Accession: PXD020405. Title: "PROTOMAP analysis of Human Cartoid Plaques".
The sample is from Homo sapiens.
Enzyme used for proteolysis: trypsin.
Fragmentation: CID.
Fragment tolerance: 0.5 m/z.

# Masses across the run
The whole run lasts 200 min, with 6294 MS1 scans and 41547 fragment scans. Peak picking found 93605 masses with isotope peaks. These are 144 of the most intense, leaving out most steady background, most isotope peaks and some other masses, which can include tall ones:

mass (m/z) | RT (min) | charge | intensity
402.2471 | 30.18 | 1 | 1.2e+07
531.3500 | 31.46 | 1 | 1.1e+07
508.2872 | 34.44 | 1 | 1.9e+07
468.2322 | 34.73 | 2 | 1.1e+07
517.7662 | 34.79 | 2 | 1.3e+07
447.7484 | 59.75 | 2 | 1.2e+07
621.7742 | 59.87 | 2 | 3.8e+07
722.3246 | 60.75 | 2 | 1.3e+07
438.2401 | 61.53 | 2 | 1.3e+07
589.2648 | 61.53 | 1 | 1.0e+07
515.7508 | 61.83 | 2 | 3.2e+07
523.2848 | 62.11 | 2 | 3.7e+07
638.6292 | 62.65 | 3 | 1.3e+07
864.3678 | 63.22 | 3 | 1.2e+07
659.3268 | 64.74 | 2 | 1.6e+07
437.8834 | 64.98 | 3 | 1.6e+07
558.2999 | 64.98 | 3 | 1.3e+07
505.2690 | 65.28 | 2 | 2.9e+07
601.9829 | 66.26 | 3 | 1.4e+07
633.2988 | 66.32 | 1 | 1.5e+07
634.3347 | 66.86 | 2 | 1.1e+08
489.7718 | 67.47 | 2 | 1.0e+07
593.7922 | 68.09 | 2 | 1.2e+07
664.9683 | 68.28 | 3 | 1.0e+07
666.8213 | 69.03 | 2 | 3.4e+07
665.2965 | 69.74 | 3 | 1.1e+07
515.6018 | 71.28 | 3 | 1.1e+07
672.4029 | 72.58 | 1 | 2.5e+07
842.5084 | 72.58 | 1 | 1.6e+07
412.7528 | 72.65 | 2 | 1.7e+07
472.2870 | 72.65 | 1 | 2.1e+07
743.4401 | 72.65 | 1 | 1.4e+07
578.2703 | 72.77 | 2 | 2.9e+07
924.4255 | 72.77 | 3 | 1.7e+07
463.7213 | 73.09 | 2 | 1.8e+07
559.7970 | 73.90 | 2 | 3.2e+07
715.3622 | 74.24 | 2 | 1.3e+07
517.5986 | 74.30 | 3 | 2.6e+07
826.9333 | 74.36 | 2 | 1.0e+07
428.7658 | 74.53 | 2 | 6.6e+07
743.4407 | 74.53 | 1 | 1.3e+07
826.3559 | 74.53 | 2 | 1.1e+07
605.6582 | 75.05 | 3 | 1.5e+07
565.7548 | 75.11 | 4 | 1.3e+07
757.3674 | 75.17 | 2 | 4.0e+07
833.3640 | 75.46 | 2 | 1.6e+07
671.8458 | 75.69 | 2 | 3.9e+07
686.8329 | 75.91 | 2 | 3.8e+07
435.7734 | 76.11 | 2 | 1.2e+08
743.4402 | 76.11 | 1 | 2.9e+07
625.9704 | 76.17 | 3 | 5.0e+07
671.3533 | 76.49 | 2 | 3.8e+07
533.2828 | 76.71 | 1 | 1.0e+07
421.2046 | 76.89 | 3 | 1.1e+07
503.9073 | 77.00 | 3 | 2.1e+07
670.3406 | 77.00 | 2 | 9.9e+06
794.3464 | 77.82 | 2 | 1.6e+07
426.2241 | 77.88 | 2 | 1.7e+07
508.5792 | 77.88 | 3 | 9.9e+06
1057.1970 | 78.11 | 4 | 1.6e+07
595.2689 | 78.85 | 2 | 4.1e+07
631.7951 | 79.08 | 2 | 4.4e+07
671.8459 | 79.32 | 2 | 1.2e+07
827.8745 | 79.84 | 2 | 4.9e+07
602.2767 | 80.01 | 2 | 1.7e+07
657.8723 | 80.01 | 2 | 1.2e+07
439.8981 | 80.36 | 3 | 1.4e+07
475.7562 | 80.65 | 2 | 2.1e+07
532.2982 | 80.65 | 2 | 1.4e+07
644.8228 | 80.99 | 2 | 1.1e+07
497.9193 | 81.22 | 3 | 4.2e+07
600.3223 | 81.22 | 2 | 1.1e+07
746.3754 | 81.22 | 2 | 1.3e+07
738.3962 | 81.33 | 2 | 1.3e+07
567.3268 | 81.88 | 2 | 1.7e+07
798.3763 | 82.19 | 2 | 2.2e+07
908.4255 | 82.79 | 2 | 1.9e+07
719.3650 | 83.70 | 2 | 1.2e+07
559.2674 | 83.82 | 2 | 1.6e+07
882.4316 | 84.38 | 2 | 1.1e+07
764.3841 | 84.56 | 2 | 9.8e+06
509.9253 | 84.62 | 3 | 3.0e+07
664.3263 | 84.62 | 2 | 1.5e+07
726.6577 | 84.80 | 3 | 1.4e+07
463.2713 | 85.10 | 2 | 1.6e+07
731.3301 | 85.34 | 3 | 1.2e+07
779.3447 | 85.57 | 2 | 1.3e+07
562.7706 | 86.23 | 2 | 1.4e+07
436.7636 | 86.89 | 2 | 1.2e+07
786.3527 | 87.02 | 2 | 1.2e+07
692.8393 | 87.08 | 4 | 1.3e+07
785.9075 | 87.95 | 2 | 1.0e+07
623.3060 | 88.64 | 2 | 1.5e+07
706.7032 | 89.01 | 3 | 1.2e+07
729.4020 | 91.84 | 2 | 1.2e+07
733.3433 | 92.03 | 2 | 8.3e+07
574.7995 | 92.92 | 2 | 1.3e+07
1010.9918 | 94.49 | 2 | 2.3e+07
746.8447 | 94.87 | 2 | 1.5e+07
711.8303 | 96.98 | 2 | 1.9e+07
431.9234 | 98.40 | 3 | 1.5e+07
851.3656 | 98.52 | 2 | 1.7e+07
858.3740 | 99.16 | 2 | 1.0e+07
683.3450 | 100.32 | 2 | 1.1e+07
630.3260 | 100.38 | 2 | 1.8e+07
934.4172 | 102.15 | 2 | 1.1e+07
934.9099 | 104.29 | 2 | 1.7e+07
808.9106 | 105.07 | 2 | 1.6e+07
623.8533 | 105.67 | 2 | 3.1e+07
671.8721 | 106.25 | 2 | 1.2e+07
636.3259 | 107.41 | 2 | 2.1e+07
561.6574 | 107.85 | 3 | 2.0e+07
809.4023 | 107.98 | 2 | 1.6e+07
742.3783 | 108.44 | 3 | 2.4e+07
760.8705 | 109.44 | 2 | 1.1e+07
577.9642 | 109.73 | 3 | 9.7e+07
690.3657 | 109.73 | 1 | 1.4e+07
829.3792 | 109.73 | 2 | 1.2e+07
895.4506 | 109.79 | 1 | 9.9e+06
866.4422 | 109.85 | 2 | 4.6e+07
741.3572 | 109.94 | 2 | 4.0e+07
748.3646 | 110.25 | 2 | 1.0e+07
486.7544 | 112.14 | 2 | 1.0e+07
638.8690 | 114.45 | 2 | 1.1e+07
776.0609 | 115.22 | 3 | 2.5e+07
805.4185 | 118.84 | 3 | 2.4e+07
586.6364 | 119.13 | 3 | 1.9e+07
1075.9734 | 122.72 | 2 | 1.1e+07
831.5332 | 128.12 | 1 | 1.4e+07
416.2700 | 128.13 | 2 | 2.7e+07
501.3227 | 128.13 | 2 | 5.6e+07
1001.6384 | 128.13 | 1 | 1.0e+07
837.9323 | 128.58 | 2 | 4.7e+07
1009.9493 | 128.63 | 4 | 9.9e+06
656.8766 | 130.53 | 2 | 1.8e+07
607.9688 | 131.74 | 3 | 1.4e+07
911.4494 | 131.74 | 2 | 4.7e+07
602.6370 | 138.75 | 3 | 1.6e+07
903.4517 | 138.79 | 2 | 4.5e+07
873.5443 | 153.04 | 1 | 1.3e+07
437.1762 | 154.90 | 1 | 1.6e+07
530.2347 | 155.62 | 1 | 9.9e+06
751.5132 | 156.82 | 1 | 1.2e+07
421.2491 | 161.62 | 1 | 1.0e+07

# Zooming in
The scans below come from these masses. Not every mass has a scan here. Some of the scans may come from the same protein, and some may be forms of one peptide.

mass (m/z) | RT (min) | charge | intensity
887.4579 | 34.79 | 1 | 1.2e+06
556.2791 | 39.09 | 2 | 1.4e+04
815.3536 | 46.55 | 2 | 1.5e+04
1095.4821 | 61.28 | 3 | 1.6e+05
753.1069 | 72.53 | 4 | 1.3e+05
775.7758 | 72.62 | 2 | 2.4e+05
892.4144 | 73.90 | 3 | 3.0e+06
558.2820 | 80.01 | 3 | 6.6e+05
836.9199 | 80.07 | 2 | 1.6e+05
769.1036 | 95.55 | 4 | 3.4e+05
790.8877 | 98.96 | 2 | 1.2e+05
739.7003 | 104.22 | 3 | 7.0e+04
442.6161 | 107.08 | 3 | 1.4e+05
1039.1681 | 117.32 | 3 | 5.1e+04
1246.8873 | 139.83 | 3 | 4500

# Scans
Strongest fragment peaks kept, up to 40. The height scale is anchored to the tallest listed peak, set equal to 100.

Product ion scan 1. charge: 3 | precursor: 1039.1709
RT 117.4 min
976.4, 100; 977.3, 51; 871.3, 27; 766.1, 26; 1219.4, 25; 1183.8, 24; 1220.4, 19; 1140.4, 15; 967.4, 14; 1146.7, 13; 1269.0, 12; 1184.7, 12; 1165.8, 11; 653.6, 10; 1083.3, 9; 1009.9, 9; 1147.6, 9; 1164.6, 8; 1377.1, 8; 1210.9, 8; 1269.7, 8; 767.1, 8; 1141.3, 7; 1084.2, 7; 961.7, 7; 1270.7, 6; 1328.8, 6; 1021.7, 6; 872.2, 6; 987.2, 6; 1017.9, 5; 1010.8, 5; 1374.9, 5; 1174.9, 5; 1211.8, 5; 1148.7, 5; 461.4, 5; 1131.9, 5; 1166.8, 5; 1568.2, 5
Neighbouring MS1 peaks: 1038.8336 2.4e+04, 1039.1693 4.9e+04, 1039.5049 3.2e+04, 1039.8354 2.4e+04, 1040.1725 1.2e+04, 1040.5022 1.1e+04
Peak annotations: {"y4": 461.4, "y15^2+": 871.3, "y26^3+ or y17-H2O^2+": 967.4, "y17^2+": 976.4, "y19^2+": 1083.3, "y20^2+ or b21-H2O^2+": 1140.4, "b11-H2O": 1146.7, "b11-H2O isotope": 1147.6, "b11": 1164.6, "y21^2+": 1183.8, "y22-H2O^2+": 1210.9, "y22^2+": 1219.4, "y23^2+": 1269.0, "b13": 1374.9, "y25^2+": 1377.1}
Candidate peptides: {"SEFSQVASNTIPLPLPQP[Oxidation]NTC[Carbamidomethyl]KDNGPC[Carbamidomethyl]K": "20%", "SEFSQVASNTIPLPLPQPNTC[Carbamidomethyl]KDNGP[Oxidation]C[Carbamidomethyl]K": "10%", "SEFSQVASNTIPLPLP[Oxidation]QPNTC[Carbamidomethyl]KDNGPC[Carbamidomethyl]K": "10%"}

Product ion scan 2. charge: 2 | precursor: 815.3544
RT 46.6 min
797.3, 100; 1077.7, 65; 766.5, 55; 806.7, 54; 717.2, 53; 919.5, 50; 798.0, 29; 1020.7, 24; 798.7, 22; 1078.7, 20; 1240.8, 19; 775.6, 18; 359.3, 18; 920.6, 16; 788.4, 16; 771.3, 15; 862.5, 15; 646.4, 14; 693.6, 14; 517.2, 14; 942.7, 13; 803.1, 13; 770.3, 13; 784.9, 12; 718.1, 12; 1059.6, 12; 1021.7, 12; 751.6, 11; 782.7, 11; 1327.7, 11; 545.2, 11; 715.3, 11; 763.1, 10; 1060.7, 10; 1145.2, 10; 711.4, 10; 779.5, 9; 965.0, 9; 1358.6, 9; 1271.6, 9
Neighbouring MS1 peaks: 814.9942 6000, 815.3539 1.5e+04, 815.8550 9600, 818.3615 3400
Peak annotations: {"y3": 359.3, "y4": 545.2, "y5": 646.4, "b8-H2O": 693.6, "b8": 711.4, "y13^2+": 715.3, "y6": 775.6, "parent-H2O^2+": 806.7, "y7": 862.5, "y8": 919.5, "y8 isotope": 920.6, "y9": 1020.7, "y9 isotope": 1021.7, "y10-H2O": 1059.6, "y10-H2O isotope": 1060.7, "y10": 1077.7, "y10 isotope": 1078.7, "y11": 1240.8, "b13": 1271.6, "y12": 1327.7, "b14": 1358.6}
Candidate peptides: {"GGSTSYGTGSETE[Carbamidomethyl]SPR": "75%"}

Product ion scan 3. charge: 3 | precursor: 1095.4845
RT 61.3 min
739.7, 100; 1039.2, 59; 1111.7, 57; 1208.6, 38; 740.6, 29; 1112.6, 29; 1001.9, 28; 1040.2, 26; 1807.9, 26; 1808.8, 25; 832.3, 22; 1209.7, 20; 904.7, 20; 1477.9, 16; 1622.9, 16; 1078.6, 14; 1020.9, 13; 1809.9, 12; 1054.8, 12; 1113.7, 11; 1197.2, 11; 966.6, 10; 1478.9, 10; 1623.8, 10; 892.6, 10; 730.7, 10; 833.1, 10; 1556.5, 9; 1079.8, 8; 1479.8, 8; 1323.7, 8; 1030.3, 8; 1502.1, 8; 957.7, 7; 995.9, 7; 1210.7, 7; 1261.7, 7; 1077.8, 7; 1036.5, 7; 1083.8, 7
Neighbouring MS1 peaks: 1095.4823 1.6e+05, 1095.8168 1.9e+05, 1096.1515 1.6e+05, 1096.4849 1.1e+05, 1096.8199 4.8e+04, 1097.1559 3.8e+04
Peak annotations: {"y16^2+": 739.7, "y18^2+": 832.3, "b20^2+": 904.7, "y10": 957.7, "y32^3+": 1001.9, "y33^3+ or b23-H2O^2+": 1020.9, "b12": 1036.5, "y22^2+": 1039.2, "y11": 1054.8, "b24-H2O^2+": 1078.6, "y12": 1111.7, "y12 isotope": 1112.6, "b14": 1208.6, "b14 isotope": 1209.7, "y14": 1323.7, "y16": 1477.9, "y16 isotope": 1478.9, "y32^2+": 1502.1, "b18": 1622.9, "b18 isotope": 1623.8, "b20": 1807.9, "b20 isotope": 1808.8}
Candidate peptides: {"GPAGP[Oxidation]P[Oxidation]GGP[Oxidation]GDKGDP[Oxidation]GEDGQPGPDGPP[Oxidation]GPAGTTGQR": "20%", "GP[Oxidation]AGPP[Oxidation]GGP[Oxidation]GDKGDP[Oxidation]GEDGQPGPDGPP[Oxidation]GPAGTTGQR": "15%"}

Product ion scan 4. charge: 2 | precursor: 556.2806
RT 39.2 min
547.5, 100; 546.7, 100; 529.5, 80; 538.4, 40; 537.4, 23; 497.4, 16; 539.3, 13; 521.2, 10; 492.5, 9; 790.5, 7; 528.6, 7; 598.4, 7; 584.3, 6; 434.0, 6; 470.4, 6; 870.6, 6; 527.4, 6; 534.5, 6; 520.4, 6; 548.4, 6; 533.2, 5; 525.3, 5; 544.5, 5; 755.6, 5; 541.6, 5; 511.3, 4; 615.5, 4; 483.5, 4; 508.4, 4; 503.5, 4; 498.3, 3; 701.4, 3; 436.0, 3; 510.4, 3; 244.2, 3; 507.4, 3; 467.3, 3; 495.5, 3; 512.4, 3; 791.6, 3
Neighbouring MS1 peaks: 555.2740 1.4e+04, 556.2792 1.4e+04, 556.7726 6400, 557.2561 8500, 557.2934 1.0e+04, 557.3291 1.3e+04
Peak annotations: {"y9^2+": 492.5, "y4": 497.4, "y4 isotope": 498.3, "b6-H2O": 510.4, "b6-NH3": 511.3, "parent-H2O^2+": 547.5, "y5": 584.3, "b7-NH3": 598.4, "b7": 615.5, "y7": 755.6, "y8": 870.6}
Candidate peptides: {"GALDGNSPPQR": "99%"}

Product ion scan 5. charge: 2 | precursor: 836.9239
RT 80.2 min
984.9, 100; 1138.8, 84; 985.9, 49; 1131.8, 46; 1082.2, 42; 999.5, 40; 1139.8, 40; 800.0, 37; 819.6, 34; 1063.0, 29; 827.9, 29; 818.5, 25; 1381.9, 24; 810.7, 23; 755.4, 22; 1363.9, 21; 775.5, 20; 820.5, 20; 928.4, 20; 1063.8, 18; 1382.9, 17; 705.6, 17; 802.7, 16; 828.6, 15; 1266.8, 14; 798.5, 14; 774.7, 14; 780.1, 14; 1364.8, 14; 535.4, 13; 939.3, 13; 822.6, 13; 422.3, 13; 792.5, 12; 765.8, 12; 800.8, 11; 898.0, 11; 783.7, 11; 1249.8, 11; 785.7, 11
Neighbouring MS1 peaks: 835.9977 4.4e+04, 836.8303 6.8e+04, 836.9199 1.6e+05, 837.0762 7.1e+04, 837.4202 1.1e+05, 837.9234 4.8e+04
Peak annotations: {"b4": 535.4, "y6": 785.7, "parent-H2O^2+": 827.9, "y9": 1138.8, "y9 isotope": 1139.8, "y10-NH3": 1249.8, "y10": 1266.8, "b11": 1363.9, "b11 isotope": 1364.8, "y11": 1381.9, "y11 isotope": 1382.9}
Candidate peptides: {"YKDQPQQTFNIYK": "99%"}

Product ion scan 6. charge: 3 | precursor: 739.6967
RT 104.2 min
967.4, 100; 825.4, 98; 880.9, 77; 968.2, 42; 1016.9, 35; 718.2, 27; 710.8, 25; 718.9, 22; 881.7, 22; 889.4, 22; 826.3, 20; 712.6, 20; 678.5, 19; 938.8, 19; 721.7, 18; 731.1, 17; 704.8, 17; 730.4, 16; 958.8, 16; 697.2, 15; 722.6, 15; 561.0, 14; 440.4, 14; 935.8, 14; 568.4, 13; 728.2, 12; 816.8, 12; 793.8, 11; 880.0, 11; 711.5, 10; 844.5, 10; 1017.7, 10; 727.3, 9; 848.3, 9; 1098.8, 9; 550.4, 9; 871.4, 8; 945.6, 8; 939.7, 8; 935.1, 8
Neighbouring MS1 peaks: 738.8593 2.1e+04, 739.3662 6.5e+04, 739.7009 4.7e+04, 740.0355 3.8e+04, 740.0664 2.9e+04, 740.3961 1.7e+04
Peak annotations: {"b5": 440.4, "b6-H2O": 550.4, "b6 or b11^2+": 568.4, "b13-H2O^2+ or y18^3+": 678.5, "y6": 697.2, "y14^2+": 825.4, "y7": 844.5, "y15^2+": 889.4, "y8": 945.6, "y17^2+": 967.4, "y18^2+": 1016.9}
Candidate peptides: {"SPVGVQPILN[Deamidated]EHTFC[Carbamidomethyl]VGM[Oxidation]SK": "85%"}

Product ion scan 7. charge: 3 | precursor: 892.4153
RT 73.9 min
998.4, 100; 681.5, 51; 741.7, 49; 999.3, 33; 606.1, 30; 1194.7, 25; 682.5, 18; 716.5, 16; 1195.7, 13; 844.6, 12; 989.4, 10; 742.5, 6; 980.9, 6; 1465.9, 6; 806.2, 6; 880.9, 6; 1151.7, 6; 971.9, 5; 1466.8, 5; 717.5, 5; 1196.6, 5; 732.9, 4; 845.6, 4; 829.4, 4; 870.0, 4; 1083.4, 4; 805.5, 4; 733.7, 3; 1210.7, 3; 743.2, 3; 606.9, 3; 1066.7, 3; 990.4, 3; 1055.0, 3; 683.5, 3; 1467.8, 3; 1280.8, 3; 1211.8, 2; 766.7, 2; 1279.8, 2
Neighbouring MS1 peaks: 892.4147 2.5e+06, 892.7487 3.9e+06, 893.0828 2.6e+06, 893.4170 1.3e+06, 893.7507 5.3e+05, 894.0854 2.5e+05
Peak annotations: {"y13^2+": 606.1, "b8": 681.5, "b8 isotope": 682.5, "y7": 716.5, "y7 isotope": 717.5, "y16^2+": 741.7, "y18^2+": 805.5, "y9": 844.6, "y9 isotope": 845.6, "y22-H2O^2+ or y22-NH3^2+": 989.4, "y22^2+": 998.4, "b12": 1066.7, "y24^2+": 1083.4, "b14": 1194.7, "y13": 1210.7, "y13 isotope": 1211.8, "b17": 1465.9, "b17 isotope": 1466.8}
Candidate peptides: {"GDP[Oxidation]GPAGLP[Oxidation]GSQGAP[Oxidation]GTP[Oxidation]GPVGAP[Oxidation]GDAGQR": "35%"}

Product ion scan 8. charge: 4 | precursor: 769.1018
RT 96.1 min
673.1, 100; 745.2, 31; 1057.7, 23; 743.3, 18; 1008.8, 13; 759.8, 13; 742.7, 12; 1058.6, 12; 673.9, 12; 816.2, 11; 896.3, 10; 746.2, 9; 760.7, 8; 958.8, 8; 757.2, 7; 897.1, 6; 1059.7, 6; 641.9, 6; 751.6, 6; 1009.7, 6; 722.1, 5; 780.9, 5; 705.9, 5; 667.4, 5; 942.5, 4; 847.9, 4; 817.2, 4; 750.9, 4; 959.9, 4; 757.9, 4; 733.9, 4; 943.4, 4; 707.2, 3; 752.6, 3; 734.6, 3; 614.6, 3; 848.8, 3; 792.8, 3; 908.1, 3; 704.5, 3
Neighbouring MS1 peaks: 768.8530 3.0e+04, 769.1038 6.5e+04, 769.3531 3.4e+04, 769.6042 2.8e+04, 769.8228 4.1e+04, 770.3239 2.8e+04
Peak annotations: {"y18^3+": 673.1, "y13^2+": 745.2, "y14^2+": 780.9, "y15^2+": 816.2, "y16^2+": 896.3, "y18^2+": 1008.8, "b8": 1057.7}
Candidate peptides: {"KLYDYC[Carbamidomethyl]DVPQC[Carbamidomethyl]AAPSFDC[Carbamidomethyl]GKPQ[Deamidated]VEPK": "45%"}

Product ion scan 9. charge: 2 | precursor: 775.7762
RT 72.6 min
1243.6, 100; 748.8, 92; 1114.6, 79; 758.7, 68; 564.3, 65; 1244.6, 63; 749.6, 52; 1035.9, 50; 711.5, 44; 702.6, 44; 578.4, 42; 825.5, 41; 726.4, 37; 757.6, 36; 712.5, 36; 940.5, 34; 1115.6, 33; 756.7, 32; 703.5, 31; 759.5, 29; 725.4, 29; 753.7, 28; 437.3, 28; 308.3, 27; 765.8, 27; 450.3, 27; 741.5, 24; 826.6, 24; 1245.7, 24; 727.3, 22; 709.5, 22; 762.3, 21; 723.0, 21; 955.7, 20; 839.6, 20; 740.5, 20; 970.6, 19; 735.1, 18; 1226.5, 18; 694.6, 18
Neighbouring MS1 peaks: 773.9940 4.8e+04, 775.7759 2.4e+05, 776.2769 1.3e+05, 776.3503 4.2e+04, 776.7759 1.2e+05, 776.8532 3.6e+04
Peak annotations: {"b2": 308.3, "b3": 437.3, "y3": 450.3, "y4": 564.3, "y10^2+": 702.6, "y5": 711.5, "b5": 726.4, "b5 isotope": 727.3, "y6": 825.5, "y6 isotope": 826.6, "y7": 940.5, "y8": 1114.6, "y8 isotope": 1115.6, "y9-NH3": 1226.5, "y9": 1243.6, "y9 isotope": 1244.6}
Candidate peptides: {"FC[Carbamidomethyl]EC[Propionamide]DNFNC[Carbamidomethyl]DR": "90%"}

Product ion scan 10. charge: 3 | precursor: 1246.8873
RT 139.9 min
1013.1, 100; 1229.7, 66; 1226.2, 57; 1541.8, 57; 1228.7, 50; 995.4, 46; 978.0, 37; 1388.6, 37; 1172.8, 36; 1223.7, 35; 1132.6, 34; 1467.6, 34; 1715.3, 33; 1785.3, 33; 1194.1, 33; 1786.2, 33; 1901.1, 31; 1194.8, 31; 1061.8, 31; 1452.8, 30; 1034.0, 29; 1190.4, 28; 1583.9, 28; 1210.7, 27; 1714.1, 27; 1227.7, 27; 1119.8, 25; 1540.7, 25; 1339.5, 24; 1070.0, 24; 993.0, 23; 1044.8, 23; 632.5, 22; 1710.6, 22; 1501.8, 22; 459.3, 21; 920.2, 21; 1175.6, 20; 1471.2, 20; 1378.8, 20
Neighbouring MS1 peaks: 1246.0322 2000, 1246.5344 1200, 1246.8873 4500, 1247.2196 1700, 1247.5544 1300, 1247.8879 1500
Peak annotations: {"y17^2+": 920.2, "y19^2+": 1013.1, "y10-NH3": 1044.8, "y10": 1061.8, "y20^2+": 1070.0, "b11": 1172.8, "b25^2+": 1339.5, "y13": 1452.8, "b14": 1501.8, "y29^2+": 1540.7, "b15-NH3": 1583.9, "b16": 1714.1, "b16 isotope": 1715.3, "b17": 1785.3, "b17 isotope": 1786.2}
Candidate peptides: {"LDQEGDDVQTAAEEVLADGDTLDFEDDTVQSSGPR isolated at M+1": "80%"}

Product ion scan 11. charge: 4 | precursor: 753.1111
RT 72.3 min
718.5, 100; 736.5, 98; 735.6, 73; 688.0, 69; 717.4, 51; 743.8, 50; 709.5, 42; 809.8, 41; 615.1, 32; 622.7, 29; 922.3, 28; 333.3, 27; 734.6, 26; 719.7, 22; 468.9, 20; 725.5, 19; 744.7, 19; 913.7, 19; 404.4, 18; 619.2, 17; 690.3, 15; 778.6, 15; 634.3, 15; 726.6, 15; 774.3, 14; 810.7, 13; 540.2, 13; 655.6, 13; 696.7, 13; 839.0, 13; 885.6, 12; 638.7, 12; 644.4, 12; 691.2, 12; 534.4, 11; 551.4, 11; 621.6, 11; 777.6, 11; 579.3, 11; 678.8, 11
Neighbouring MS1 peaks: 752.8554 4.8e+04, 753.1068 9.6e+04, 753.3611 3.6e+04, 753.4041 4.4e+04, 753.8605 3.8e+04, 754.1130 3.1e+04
Peak annotations: {"b16^2+": 696.7, "y7": 717.4, "y17^2+": 809.8}
Candidate peptides: {"GPQGLQGQQGGAGPTGPPGEPGDPGPMGPIGSR isolated at M+1": "30%"}

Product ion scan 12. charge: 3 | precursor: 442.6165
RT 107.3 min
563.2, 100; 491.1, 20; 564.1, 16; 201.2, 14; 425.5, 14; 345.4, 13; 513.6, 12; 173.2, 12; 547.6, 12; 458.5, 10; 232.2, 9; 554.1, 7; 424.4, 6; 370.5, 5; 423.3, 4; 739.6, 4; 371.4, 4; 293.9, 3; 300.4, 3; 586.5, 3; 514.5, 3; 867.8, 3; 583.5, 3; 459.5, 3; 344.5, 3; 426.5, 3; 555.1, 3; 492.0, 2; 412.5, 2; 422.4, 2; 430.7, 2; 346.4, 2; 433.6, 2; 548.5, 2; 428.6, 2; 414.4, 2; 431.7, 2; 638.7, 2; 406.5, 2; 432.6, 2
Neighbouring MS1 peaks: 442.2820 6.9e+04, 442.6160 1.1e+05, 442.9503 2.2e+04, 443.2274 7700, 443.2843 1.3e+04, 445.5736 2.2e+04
Peak annotations: {"y3^2+ or a2": 173.2, "b2": 201.2, "y2": 232.2, "y5^2+": 293.9, "b3": 300.4, "y6^2+": 344.5, "y3": 345.4, "b7^2+": 370.5, "b8-H2O^2+": 425.5, "y4": 458.5, "y4 isotope": 459.5, "b9^2+": 491.1, "y9^2+": 513.6, "b10^2+": 547.6, "y10-H2O^2+": 554.1, "y10^2+": 563.2, "y5": 586.5, "b7": 739.6, "b8": 867.8}
Candidate peptides: {"SLVKPITQLLGR isolated at M+1": "90%"}

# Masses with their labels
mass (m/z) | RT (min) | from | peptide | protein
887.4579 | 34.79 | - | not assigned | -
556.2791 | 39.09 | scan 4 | GALDGNSPPQR | HEPH
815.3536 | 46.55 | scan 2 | GGSTSYGTGSETE[Carbamidomethyl]SPR (uncertain) | FGA, if the peptide is right
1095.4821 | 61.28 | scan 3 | GPAGP[Oxidation]P[Oxidation]GGP[Oxidation]GDKGDP[Oxidation]GEDGQPGPDGPP[Oxidation]GPAGTTGQR (only a guess) | COL5A2, if the peptide is right
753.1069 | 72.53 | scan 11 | GPQGLQGQQGGAGPTGPPGEPGDPGPMGPIGSR isolated at M+1 (only a guess) | COL5A2, if the peptide is right
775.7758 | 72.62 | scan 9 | FC[Carbamidomethyl]EC[Propionamide]DNFNC[Carbamidomethyl]DR | ITGB1
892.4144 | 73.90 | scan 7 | GDP[Oxidation]GPAGLP[Oxidation]GSQGAP[Oxidation]GTP[Oxidation]GPVGAP[Oxidation]GDAGQR (only a guess) | COL5A2, if the peptide is right
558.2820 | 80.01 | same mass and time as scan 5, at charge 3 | YKDQPQQTFNIYK | STAB1
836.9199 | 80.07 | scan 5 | YKDQPQQTFNIYK | STAB1
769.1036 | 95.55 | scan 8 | KLYDYC[Carbamidomethyl]DVPQC[Carbamidomethyl]AAPSFDC[Carbamidomethyl]GKPQ[Deamidated]VEPK (only a guess) | PLG, if the peptide is right
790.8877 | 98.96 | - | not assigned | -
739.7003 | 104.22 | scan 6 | SPVGVQPILN[Deamidated]EHTFC[Carbamidomethyl]VGM[Oxidation]SK | HPR
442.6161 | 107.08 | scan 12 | SLVKPITQLLGR isolated at M+1 | ITGAM
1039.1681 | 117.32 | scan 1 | SEFSQVASNTIPLPLPQP[Oxidation]NTC[Carbamidomethyl]KDNGPC[Carbamidomethyl]K (only a guess) | FBLN2, if the peptide is right
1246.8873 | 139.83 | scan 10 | LDQEGDDVQTAAEEVLADGDTLDFEDDTVQSSGPR isolated at M+1 (uncertain) | LRRFIP1, if the peptide is right